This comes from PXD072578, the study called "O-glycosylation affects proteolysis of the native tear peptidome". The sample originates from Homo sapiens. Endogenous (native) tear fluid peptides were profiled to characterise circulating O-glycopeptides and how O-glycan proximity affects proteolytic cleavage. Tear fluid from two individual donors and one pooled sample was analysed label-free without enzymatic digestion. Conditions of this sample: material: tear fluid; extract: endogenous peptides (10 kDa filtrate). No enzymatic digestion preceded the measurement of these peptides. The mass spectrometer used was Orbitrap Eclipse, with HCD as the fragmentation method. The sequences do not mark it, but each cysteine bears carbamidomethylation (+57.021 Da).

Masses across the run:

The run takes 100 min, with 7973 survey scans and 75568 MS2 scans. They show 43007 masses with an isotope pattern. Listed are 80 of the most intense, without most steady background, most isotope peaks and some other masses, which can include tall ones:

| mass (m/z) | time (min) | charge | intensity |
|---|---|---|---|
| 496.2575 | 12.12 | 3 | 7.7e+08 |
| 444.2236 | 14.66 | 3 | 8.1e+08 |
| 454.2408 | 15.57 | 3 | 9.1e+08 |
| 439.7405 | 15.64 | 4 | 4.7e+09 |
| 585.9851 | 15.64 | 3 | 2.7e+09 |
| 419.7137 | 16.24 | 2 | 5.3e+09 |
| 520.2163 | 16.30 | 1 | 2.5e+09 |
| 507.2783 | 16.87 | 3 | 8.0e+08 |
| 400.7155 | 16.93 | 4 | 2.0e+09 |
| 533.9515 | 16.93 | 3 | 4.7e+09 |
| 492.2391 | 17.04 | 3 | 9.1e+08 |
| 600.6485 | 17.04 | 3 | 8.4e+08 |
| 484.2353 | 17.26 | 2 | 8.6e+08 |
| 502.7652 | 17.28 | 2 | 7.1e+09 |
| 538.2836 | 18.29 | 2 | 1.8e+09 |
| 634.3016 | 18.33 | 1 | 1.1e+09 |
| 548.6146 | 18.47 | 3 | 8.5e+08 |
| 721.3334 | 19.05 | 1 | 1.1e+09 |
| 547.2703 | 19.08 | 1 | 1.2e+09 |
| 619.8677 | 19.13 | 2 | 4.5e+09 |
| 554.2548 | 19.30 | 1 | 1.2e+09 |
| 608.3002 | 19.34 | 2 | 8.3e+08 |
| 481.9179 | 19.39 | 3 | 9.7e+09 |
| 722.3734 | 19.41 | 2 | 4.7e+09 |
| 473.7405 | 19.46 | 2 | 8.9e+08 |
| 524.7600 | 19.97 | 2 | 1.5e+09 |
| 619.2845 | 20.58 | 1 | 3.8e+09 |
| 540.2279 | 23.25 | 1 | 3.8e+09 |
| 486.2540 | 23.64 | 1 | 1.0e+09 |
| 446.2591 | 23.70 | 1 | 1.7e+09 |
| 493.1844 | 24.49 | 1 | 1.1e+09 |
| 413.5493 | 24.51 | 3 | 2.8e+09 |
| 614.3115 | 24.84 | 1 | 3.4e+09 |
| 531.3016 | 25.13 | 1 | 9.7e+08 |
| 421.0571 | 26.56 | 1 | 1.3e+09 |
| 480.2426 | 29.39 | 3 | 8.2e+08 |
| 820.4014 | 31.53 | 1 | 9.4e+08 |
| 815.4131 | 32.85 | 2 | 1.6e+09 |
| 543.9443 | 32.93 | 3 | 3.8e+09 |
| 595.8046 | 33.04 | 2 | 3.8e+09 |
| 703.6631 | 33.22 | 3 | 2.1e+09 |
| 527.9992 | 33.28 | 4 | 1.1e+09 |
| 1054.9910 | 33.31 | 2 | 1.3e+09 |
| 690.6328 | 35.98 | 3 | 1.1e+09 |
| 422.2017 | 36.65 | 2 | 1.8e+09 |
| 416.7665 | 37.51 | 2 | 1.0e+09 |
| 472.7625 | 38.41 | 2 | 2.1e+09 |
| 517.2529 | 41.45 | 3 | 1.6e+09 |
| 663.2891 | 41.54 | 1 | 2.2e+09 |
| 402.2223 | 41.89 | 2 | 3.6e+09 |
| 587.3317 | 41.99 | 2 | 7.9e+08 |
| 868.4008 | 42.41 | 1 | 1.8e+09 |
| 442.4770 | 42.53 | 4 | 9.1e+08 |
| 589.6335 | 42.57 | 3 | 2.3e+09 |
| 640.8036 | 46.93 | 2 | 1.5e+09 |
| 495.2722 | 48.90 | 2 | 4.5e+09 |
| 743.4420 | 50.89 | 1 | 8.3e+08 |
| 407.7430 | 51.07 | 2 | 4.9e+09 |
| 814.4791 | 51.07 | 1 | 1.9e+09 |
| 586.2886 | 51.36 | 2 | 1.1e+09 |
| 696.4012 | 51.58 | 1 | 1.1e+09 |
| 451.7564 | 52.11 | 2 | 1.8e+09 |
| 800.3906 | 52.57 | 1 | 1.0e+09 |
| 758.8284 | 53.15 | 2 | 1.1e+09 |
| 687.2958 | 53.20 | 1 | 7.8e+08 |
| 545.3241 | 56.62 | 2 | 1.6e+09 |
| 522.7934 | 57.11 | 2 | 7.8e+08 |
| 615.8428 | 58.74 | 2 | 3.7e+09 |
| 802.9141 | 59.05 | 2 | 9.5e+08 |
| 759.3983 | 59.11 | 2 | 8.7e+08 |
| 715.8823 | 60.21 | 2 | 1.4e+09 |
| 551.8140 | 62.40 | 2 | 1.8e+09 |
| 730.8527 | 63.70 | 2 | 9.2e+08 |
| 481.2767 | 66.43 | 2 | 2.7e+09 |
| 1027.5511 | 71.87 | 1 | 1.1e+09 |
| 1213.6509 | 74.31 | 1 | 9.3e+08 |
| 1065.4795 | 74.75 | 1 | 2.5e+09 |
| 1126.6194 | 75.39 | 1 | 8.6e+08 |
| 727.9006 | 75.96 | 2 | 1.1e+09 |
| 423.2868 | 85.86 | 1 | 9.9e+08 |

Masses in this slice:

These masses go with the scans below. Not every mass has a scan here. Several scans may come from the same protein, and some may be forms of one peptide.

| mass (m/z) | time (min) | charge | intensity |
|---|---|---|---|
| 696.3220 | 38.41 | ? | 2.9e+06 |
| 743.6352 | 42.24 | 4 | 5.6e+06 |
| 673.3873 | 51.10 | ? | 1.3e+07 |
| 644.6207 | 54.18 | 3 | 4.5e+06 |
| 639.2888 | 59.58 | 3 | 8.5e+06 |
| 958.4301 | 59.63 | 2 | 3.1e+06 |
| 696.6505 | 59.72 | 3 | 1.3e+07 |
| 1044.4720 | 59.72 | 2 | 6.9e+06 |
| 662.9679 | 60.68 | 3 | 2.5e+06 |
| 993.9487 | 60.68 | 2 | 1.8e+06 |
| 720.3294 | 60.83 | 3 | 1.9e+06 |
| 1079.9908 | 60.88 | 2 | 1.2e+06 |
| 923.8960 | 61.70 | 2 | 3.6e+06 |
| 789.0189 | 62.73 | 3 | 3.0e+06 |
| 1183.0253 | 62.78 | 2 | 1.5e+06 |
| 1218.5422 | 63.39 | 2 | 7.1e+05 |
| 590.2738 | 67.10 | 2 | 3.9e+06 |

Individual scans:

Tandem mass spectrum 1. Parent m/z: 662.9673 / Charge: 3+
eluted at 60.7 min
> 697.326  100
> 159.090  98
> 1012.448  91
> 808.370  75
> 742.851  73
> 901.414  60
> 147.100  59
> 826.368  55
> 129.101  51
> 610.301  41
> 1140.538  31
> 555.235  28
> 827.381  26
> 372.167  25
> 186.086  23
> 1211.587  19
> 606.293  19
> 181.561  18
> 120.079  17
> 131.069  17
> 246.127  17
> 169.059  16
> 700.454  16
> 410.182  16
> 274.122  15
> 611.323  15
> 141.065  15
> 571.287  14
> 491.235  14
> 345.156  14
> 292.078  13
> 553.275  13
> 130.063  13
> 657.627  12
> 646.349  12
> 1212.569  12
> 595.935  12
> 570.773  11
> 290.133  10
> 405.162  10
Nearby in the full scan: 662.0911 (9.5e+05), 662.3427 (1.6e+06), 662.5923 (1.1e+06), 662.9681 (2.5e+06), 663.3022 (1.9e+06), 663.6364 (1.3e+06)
Ion assignments:
y4	553.275
y5 +G	610.301
y6 +S	697.326
y7 +E	826.368
y8 +W	1012.448
y9 +K	1140.538
y9^2	570.773
y10 +A	1211.587
y10^2	606.293
y12^2 +CL	742.851
y13^2 +M	808.370
y14^2 +W	901.414
b2 +AN	186.086
b3 +W	372.167
b2-NH3	169.059
int CL-CO	246.127
int CL	274.122
int MC	292.078
int CLA	345.156
int MCL	405.162
imm W	159.090
Top candidate: ANWMCLAKWESGYNTR
Assignment confidence: very high
Close rivals: none in contention

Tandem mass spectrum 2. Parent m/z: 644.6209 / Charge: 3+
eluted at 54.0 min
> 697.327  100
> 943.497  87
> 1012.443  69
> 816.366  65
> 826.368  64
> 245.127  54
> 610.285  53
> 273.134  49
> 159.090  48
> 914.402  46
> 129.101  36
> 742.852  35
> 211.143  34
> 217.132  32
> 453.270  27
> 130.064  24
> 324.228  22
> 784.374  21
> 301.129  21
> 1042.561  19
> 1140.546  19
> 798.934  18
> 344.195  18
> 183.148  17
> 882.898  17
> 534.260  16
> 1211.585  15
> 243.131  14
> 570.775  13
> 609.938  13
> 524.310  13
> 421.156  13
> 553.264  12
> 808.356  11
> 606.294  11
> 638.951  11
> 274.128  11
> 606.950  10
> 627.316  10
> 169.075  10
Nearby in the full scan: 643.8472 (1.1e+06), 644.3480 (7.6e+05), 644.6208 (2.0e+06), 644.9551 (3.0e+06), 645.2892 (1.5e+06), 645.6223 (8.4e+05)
Compared with scan 1, this peptide measures about 55.04 Da lighter. Shared peaks include that scan's y6, y7, y8, y9, y9^2, y10, y10^2 and y12^2.
Ion assignments:
y4	553.264
y5 +G	610.285
y6 +S	697.327
y7 +E	826.368
y8 +W	1012.443
y9 +K	1140.546
y9^2	570.775
y10 +A	1211.585
y10^2	606.294
y12^2 +CL	742.852
y13^2 +M(+15.99)	816.366
b2 +NW	301.129
y7-H2O	808.356
y13-CH4SO^2	784.374
a2	273.134
p-NH3^3	638.951
int M(+15.99)CL	421.156
imm W	159.090
Top candidate: NWM(+15.99)CLAKWESGYNTR
Assignment confidence: very high
Close rivals: none in contention
Likely interfering peptide: PFVPGRVPPSSF, charge 2, m/z 643.85; its peaks: b2 245.127, b3 344.195, y5 534.260, y9 943.497, y10 1042.561

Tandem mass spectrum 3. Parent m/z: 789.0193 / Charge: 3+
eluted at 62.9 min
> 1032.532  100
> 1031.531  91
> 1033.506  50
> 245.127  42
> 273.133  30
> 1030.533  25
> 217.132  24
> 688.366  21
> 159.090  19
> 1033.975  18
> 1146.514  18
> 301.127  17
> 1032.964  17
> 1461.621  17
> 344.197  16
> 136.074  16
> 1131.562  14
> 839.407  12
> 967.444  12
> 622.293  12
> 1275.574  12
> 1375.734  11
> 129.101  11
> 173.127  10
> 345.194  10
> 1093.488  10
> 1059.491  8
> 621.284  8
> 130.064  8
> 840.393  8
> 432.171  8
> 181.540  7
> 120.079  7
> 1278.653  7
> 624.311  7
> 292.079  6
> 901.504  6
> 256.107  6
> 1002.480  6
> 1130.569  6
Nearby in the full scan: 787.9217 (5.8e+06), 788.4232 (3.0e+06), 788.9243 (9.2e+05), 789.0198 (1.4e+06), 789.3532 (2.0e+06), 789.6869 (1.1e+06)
Ion assignments:
y5	624.311
y7 +NT	839.407
y8 +Y	1002.480
y9 +G	1059.491
y10 +S	1146.514
y11 +E	1275.574
y12 +W	1461.621
y16^2	967.444
y17^2 +M	1032.964
b2 +NW	301.127
b3 +M	432.171
a2	273.133
imm Y	136.074
imm W	159.090
Top candidate: NWMCLAKWESGYNTRATNY
Assignment confidence: very high
Close rivals: none in contention

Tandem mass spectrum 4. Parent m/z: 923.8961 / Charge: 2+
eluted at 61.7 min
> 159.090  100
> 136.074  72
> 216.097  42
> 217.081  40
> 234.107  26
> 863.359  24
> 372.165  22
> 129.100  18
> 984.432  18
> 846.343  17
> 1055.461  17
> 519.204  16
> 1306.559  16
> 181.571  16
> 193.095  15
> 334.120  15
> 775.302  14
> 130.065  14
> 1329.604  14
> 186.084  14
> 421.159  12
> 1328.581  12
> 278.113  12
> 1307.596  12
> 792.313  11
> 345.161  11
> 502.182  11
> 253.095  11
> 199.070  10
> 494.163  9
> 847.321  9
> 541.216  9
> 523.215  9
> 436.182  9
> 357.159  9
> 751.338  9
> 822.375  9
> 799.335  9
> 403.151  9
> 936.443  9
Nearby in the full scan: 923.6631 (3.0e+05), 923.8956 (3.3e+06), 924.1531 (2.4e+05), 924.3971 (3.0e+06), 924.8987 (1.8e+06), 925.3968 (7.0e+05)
Ion assignments:
y2 +NT	234.107
y5 +SGY	541.216
y8 +KWE	984.432
y9 +A	1055.461
y11 +CL	1328.581
b2 +AN	186.084
b3 +W	372.165
b4 +M(+15.99)	519.204
b6 +CL	792.313
b7 +A	863.359
b10 +KWE	1306.559
y2-H2O	216.097
y2-NH3	217.081
y4-H2O	436.182
y5-H2O	523.215
b4-NH3	502.182
b6-NH3	775.302
int YN	278.113
int WM(+15.99)	334.120
imm Y	136.074
imm W	159.090
Top candidate: ANWM(+15.99)CLAKWESGYNT
Assignment confidence: very high
Close rivals: none in contention

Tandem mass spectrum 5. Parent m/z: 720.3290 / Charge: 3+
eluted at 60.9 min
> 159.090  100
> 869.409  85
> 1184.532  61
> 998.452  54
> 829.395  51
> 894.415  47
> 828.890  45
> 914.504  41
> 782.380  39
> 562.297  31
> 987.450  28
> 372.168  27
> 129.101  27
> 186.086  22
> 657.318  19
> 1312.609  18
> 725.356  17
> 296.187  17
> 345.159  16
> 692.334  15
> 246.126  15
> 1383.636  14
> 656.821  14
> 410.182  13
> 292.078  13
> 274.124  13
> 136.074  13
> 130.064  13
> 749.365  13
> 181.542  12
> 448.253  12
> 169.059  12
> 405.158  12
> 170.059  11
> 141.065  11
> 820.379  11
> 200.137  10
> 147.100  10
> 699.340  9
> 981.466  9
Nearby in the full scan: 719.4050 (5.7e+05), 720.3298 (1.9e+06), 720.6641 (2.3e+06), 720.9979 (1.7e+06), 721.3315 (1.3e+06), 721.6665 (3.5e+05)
Relative to scan 1, this peptide measures about 172.09 Da heavier. Recurring here: that scan's b2 and b3. Moved by the same mass: that scan's y4 to 725.356 (y6 here), y5 to 782.380 (y7 here), y6 to 869.409 (y8 here), y7 to 998.452 (y9 here), y8 to 1184.532 (y10 here).
Ion assignments:
y4	448.253
y5 +N	562.297
y6 +Y	725.356
y7 +G	782.380
y8 +S	869.409
y9 +E	998.452
y10 +W	1184.532
y11 +K	1312.609
y11^2	656.821
y12^2 +A	692.334
y14^2 +CL	828.890
y15^2 +M	894.415
y16^2 +W	987.450
b2 +AN	186.086
b3 +W	372.168
y14-NH3^2	820.379
b2-NH3	169.059
int AK	200.137
int CL-CO	246.126
int CL	274.124
int MC	292.078
int CLA	345.159
imm Y	136.074
imm W	159.090
y11^2 M+1	657.318
y14^2 M+1	829.395
Top candidate: ANWMCLAKWESGYNTRAT
Assignment confidence: very high
Close rivals: none in contention

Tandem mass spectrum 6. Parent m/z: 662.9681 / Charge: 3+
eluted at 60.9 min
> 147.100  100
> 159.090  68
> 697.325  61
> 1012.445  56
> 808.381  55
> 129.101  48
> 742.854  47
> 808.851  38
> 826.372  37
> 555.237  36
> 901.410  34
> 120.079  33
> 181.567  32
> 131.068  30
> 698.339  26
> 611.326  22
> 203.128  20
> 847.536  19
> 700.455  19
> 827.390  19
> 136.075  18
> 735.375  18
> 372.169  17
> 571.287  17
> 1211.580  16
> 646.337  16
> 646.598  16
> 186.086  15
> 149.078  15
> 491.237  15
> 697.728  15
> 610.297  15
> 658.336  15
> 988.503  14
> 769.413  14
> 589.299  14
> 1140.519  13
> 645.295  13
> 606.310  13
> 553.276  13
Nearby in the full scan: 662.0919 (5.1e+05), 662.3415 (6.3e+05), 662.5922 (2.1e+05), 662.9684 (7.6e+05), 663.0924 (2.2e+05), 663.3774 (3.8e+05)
Same precursor as scan 1 and at about the same time. Recurring here: that scan's y5, y6, y7, y8, y10, y12^2, y13^2 and y14^2.
Ion assignments:
y4	553.276
y5 +G	610.297
y6 +S	697.325
y7 +E	826.372
y8 +W	1012.445
y10 +AK	1211.580
y12^2 +CL	742.854
y13^2 +M	808.381
y14^2 +W	901.410
b2 +AN	186.086
b3 +W	372.169
imm Y	136.075
imm W	159.090
Top candidate: ANWMCLAKWESGYNTR
Assignment confidence: very high
Close rivals: none in contention

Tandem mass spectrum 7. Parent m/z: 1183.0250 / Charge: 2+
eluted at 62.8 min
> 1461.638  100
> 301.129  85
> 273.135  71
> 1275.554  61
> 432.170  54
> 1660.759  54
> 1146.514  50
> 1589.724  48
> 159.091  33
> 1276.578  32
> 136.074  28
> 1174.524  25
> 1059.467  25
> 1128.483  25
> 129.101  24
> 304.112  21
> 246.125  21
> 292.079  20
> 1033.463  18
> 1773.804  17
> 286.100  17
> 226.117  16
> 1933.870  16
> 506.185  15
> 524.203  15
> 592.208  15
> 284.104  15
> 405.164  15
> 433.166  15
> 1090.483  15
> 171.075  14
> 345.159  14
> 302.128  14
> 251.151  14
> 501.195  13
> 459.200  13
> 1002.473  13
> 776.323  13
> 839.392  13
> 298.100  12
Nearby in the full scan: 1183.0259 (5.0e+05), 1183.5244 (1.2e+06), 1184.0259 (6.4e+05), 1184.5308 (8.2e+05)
The same neutral mass as scan 3, at another charge and at about the same time. The peaks in common include scan 3's b2, b3, y7, y8, y9, y10, y11 and y12.
Ion assignments:
y7	839.392
y8 +Y	1002.473
y9 +G	1059.467
y10 +S	1146.514
y11 +E	1275.554
y12 +W	1461.638
y13 +K	1589.724
y14 +A	1660.759
y16 +CL	1933.870
b2 +NW	301.129
b3 +M	432.170
b4 +C	592.208
b6 +LA	776.323
b8 +KW	1090.483
b2-NH3	284.104
a2	273.135
p-NH3^2	1174.524
int MC	292.079
int CLA	345.159
int MCL	405.164
imm Y	136.074
imm W	159.091
Top candidate: NWMCLAKWESGYNTRATNY
Assignment confidence: very high
Close rivals: none in contention

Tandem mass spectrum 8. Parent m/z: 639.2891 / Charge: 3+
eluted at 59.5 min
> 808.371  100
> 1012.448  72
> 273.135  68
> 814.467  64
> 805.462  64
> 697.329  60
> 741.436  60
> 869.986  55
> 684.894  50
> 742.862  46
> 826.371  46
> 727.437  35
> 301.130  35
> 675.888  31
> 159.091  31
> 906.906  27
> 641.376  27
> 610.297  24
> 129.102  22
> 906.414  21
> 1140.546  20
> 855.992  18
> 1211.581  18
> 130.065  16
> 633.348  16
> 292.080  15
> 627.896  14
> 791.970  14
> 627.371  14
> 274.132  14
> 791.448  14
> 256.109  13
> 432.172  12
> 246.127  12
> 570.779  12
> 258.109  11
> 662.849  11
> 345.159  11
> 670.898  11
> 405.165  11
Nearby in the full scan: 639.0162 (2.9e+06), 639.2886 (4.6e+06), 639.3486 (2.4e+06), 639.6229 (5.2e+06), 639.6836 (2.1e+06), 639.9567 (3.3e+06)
Relative to scan 2, this peptide measures about 16.00 Da lighter. Recurring here: that scan's y5, y6, y7, y8, y9, y9^2, y10 and y12^2. Shifted by that mass, divided by the ion's charge: scan 2's y13^2 to 808.371.
Ion assignments:
y5	610.297
y6 +S	697.329
y7 +E	826.371
y8 +W	1012.448
y9 +K	1140.546
y9^2	570.779
y10 +A	1211.581
y12^2 +CL	742.862
y13^2 +M	808.371
b2 +NW	301.130
b3 +M	432.172
a2	273.135
int MC	292.080
int CLA	345.159
int MCL	405.165
imm W	159.091
Top candidate: NWMCLAKWESGYNTR
Assignment confidence: very high
Close rivals: none in contention

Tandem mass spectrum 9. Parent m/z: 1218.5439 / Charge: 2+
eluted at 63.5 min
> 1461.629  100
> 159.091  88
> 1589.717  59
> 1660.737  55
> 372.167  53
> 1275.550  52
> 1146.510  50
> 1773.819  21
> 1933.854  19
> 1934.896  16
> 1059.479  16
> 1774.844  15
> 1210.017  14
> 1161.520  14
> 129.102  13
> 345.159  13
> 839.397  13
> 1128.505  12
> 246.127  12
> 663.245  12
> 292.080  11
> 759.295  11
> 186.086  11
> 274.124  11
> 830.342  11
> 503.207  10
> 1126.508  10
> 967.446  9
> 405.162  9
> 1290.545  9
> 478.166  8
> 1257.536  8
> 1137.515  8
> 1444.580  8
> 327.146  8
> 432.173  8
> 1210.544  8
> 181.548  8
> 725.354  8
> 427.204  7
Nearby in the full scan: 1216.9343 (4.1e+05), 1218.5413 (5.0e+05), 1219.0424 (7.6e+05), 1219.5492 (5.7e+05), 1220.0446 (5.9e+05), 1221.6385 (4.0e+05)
Against scan 3, the neutral mass is about 71.04 Da heavier. Recurring here: scan 3's y7, y9, y10, y11, y12 and y16^2. Shifted by that mass: that scan's b2 to 372.167 (b3 here), b3 to 503.207 (b4 here).
Ion assignments:
y6	725.354
y7 +N	839.397
y9 +GY	1059.479
y10 +S	1146.510
y11 +E	1275.550
y12 +W	1461.629
y13 +K	1589.717
y14 +A	1660.737
y15 +L	1773.819
y16 +C	1933.854
y16^2	967.446
b2 +AN	186.086
b3 +W	372.167
b4 +M	503.207
b5 +C	663.245
b9	1161.520
b10 +E	1290.545
y10-H2O	1128.505
y11-H2O	1257.536
y12-NH3	1444.580
b6-NH3	759.295
b7-NH3	830.342
p-NH3^2	1210.017
int CLA	345.159
int MCL	405.162
imm W	159.091
Top candidate: ANWMCLAKWESGYNTRATNY
Assignment confidence: very high
Close rivals: none in contention

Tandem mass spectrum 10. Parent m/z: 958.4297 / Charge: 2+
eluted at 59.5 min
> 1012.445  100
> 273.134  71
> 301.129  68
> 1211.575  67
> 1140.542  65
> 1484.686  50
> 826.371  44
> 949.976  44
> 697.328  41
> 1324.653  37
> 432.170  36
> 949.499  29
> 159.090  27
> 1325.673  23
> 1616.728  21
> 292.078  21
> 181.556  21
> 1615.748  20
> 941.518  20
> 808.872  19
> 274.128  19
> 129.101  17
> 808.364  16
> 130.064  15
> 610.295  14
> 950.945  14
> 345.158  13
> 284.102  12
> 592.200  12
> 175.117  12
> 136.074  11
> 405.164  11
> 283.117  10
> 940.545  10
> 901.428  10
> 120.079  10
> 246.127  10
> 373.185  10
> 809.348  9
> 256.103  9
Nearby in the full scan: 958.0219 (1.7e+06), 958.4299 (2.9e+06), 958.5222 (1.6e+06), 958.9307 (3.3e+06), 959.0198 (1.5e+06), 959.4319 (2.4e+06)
The same neutral mass as scan 8, in a different charge state and at about the same time. Recurring here: that scan's b3, y5, y6, y7, y8, y9, y10 and y13^2.
Ion assignments:
y1 +R	175.117
y5	610.295
y6 +S	697.328
y7 +E	826.371
y8 +W	1012.445
y9 +K	1140.542
y10 +A	1211.575
y11 +L	1324.653
y12 +C	1484.686
y13 +M	1615.748
y13^2	808.364
y14^2 +W	901.428
b2 +NW	301.129
b3 +M	432.170
b4 +C	592.200
y3-NH3	373.185
y7-NH3	809.348
b2-H2O	283.117
b2-NH3	284.102
a2	273.134
int MC	292.078
int CLA	345.158
int MCL	405.164
imm Y	136.074
imm W	159.090
y13^2 M+1	808.872
Top candidate: NWMCLAKWESGYNTR
Assignment confidence: very high
Close rivals: none in contention

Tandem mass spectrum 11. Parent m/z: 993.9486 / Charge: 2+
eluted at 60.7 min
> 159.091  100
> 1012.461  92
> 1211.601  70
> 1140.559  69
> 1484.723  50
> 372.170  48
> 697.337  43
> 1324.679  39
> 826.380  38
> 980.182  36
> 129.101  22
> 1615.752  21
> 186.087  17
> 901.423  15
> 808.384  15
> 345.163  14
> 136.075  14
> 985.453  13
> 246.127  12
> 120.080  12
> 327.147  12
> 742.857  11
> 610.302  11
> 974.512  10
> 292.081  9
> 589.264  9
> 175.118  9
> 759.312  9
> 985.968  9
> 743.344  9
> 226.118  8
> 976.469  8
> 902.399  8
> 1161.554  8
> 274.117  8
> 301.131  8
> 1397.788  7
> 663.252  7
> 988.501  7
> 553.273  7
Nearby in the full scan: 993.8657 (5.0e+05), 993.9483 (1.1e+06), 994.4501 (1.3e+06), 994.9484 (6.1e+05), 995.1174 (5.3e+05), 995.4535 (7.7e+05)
The same neutral mass as scan 6, in a different charge state and at about the same time. Recurring here: scan 6's y5, y6, y7, y8, y10, y12^2, y13^2 and y14^2.
Ion assignments:
y1 +R	175.118
y4 +YNT	553.273
y5 +G	610.302
y6 +S	697.337
y7 +E	826.380
y8 +W	1012.461
y9 +K	1140.559
y10 +A	1211.601
y11 +L	1324.679
y12 +C	1484.723
y12^2	742.857
y13 +M	1615.752
y13^2	808.384
y14^2 +W	901.423
b2 +AN	186.087
b3 +W	372.170
b5 +MC	663.252
b9	1161.554
b6-NH3	759.312
p-NH3^2	985.453
int MC	292.081
int NW	301.131
int CLA	345.163
imm Y	136.075
imm W	159.091
Top candidate: ANWMCLAKWESGYNTR
Assignment confidence: very high
Close rivals: none in contention

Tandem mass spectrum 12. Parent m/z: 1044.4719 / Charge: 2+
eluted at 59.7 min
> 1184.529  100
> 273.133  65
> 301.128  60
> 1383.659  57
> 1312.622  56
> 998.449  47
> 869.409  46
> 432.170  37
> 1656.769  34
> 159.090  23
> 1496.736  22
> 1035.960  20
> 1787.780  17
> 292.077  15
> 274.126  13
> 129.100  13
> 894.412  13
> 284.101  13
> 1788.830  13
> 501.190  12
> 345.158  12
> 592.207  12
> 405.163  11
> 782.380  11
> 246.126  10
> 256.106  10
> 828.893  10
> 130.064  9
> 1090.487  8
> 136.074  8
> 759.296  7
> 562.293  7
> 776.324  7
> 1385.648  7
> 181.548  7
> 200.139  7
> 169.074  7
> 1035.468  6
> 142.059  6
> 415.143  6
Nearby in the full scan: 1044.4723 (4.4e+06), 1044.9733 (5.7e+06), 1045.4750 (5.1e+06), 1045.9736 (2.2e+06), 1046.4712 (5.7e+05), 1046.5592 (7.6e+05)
Compared with scan 5, the neutral mass is about 71.04 Da lighter. Shared peaks include that scan's y5, y7, y8, y9, y10, y11, y14^2 and y15^2. Moved by the same mass: that scan's b3 to 301.128 (b2 here).
Ion assignments:
y5	562.293
y7 +GY	782.380
y8 +S	869.409
y9 +E	998.449
y10 +W	1184.529
y11 +K	1312.622
y12 +A	1383.659
y13 +L	1496.736
y14 +C	1656.769
y14^2	828.893
y15^2 +M	894.412
b2 +NW	301.128
b3 +M	432.170
b4 +C	592.207
b6 +LA	776.324
b8 +KW	1090.487
b2-NH3	284.101
b3-NH3	415.143
b6-NH3	759.296
a2	273.133
p-H2O^2	1035.468
p-NH3^2	1035.960
int AK	200.139
int MC	292.077
int CLA	345.158
int MCL	405.163
imm Y	136.074
imm W	159.090
Top candidate: NWMCLAKWESGYNTRAT
Assignment confidence: very high
Close rivals: none in contention

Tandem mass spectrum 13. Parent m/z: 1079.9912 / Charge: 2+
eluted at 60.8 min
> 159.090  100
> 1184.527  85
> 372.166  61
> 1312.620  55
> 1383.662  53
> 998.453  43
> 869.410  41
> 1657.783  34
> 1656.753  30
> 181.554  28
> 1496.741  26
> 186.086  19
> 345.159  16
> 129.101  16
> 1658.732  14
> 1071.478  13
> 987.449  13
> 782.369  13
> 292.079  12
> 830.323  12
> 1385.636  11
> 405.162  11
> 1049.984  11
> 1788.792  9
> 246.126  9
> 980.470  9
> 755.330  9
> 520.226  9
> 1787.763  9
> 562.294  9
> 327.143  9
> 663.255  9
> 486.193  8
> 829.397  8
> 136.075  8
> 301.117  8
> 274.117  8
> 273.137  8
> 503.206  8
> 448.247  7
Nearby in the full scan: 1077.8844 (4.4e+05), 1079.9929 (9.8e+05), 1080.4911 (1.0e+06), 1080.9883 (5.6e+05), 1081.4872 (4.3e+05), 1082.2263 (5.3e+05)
Same neutral mass as scan 5, in a different charge state and at about the same time. Shared peaks include scan 5's y4, y5, y7, y8, y9, y10, y11 and y16^2.
Ion assignments:
y4	448.247
y5 +N	562.294
y7 +GY	782.369
y8 +S	869.410
y9 +E	998.453
y10 +W	1184.527
y11 +K	1312.620
y12 +A	1383.662
y13 +L	1496.741
y14 +C	1656.753
y16^2 +WM	987.449
b2 +AN	186.086
b3 +W	372.166
b4 +M	503.206
b7-NH3	830.323
p-NH3^2	1071.478
int MC	292.079
int CLA	345.159
int MCL	405.162
imm Y	136.075
imm W	159.090
Top candidate: ANWMCLAKWESGYNTRAT
Assignment confidence: very high
Close rivals: none in contention

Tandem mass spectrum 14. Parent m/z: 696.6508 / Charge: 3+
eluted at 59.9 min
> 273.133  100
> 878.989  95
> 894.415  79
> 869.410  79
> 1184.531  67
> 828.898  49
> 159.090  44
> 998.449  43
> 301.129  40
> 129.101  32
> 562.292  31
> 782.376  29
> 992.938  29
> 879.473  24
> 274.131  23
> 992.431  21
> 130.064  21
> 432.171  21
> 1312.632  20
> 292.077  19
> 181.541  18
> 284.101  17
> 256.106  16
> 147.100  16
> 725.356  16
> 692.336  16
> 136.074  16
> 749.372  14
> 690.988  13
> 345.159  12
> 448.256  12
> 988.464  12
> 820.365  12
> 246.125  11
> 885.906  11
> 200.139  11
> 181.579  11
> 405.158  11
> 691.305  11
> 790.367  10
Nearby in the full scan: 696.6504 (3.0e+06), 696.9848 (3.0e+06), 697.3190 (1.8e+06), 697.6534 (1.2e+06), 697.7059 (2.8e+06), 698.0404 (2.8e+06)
Same neutral mass as scan 12, in a different charge state and at about the same time. The peaks in common include that scan's y5, y7, y8, y9, y10, y11, y14^2 and y15^2.
Ion assignments:
y4	448.256
y5 +N	562.292
y6 +Y	725.356
y7 +G	782.376
y8 +S	869.410
y9 +E	998.449
y10 +W	1184.531
y11 +K	1312.632
y12^2 +A	692.336
y14^2 +CL	828.898
y15^2 +M	894.415
b2 +NW	301.129
b3 +M	432.171
y14-NH3^2	820.365
y15-NH3^2	885.906
b2-NH3	284.101
a2	273.133
p-NH3^3	690.988
int AK	200.139
int MC	292.077
int CLA	345.159
imm Y	136.074
imm W	159.090
Top candidate: NWMCLAKWESGYNTRAT
Assignment confidence: very high
Close rivals: none in contention

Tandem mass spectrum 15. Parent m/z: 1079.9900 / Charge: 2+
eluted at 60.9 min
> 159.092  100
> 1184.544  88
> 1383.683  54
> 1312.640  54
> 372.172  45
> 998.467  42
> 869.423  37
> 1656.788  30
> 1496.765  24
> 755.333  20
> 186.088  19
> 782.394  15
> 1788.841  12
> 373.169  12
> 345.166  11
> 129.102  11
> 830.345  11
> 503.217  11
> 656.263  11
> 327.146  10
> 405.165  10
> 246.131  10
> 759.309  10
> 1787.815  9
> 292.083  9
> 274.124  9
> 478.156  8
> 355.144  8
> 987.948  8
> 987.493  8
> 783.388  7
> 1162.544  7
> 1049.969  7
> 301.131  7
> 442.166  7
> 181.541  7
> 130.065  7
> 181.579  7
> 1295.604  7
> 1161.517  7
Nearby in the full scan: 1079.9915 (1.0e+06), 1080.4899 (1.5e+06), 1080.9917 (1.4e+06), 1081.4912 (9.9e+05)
The same neutral mass as scan 5, at another charge and at about the same time. Recurring here: that scan's b2, b3, y7, y8, y9 and y10.
Ion assignments:
y7	782.394
y8 +S	869.423
y9 +E	998.467
y10 +W	1184.544
y11 +K	1312.640
y12 +A	1383.683
y13 +L	1496.765
y14 +C	1656.788
y15 +M	1787.815
b2 +AN	186.088
b3 +W	372.172
b4 +M	503.217
y11-NH3	1295.604
b3-NH3	355.144
b6-NH3	759.309
b7-NH3	830.345
int CL-CO	246.131
int CL	274.124
int MC	292.083
int NW	301.131
int CLA	345.166
int MCL	405.165
imm W	159.092
Top candidate: ANWMCLAKWESGYNTRAT
Assignment confidence: very high
Close rivals: none in contention

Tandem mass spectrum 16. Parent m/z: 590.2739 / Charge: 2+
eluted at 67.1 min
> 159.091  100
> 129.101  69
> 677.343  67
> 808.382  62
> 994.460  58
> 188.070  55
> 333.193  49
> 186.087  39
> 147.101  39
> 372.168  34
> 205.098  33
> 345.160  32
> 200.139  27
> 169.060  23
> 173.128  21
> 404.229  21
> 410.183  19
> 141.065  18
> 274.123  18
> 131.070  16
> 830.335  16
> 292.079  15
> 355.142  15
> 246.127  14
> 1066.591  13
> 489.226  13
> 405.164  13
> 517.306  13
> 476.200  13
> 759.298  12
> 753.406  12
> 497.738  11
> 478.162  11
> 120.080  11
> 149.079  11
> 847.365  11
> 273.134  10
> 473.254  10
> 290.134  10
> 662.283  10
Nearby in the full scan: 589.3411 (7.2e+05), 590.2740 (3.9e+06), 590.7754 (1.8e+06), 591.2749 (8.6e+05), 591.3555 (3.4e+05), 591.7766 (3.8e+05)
Compared with scan 1, this peptide measures about 807.35 Da lighter. Recurring here: that scan's b2 and b3. Shifted by that mass, divided by the ion's charge: scan 1's y8 to 205.098 (y1 here), y9 to 333.193 (y2 here), y14^2 to 497.738 (y7^2 here).
Ion assignments:
y1 +W	205.098
y2 +K	333.193
y3 +A	404.229
y4 +L	517.306
y5 +C	677.343
y6 +M	808.382
y7 +W	994.460
y7^2	497.738
b2 +AN	186.087
b3 +W	372.168
b7	847.365
y7-NH3^2	489.226
b2-NH3	169.060
b3-NH3	355.142
b6-NH3	759.298
b7-NH3	830.335
int AK	200.139
int CL-CO	246.127
int CL	274.123
int MC	292.079
int CLA	345.160
int MCL	405.164
int CLAK	473.254
int MCLA	476.200
imm W	159.091
Top candidate: ANWMCLAKW
Assignment confidence: very high
Close rivals: none in contention

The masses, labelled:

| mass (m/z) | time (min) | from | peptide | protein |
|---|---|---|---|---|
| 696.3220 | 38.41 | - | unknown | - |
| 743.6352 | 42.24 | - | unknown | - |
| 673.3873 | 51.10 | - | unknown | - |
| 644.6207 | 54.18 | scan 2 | NWM(+15.99)CLAKWESGYNTR | LYZ |
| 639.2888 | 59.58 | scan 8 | NWMCLAKWESGYNTR | LYZ |
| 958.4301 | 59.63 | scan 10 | NWMCLAKWESGYNTR | LYZ |
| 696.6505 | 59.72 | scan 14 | NWMCLAKWESGYNTRAT | LYZ |
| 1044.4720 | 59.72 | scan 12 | NWMCLAKWESGYNTRAT | LYZ |
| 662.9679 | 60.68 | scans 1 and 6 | ANWMCLAKWESGYNTR | LYZ |
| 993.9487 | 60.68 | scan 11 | ANWMCLAKWESGYNTR | LYZ |
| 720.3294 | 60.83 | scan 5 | ANWMCLAKWESGYNTRAT | LYZ |
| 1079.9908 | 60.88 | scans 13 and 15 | ANWMCLAKWESGYNTRAT | LYZ |
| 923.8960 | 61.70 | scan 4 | ANWM(+15.99)CLAKWESGYNT | LYZ |
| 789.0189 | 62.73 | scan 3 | NWMCLAKWESGYNTRATNY | LYZ |
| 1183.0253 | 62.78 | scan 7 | NWMCLAKWESGYNTRATNY | LYZ |
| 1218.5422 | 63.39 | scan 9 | ANWMCLAKWESGYNTRATNY | LYZ |
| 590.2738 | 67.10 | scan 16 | ANWMCLAKW | LYZ |

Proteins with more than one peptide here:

- Scans 1, 2, 3, 4, 5, 6, 7, 8, 9, 10, 11, 12, 13, 14, 15 and 16: 8 peptides of Lysozyme C (LYZ, P61626). These scans cover residues 44-63 of its 148 residues.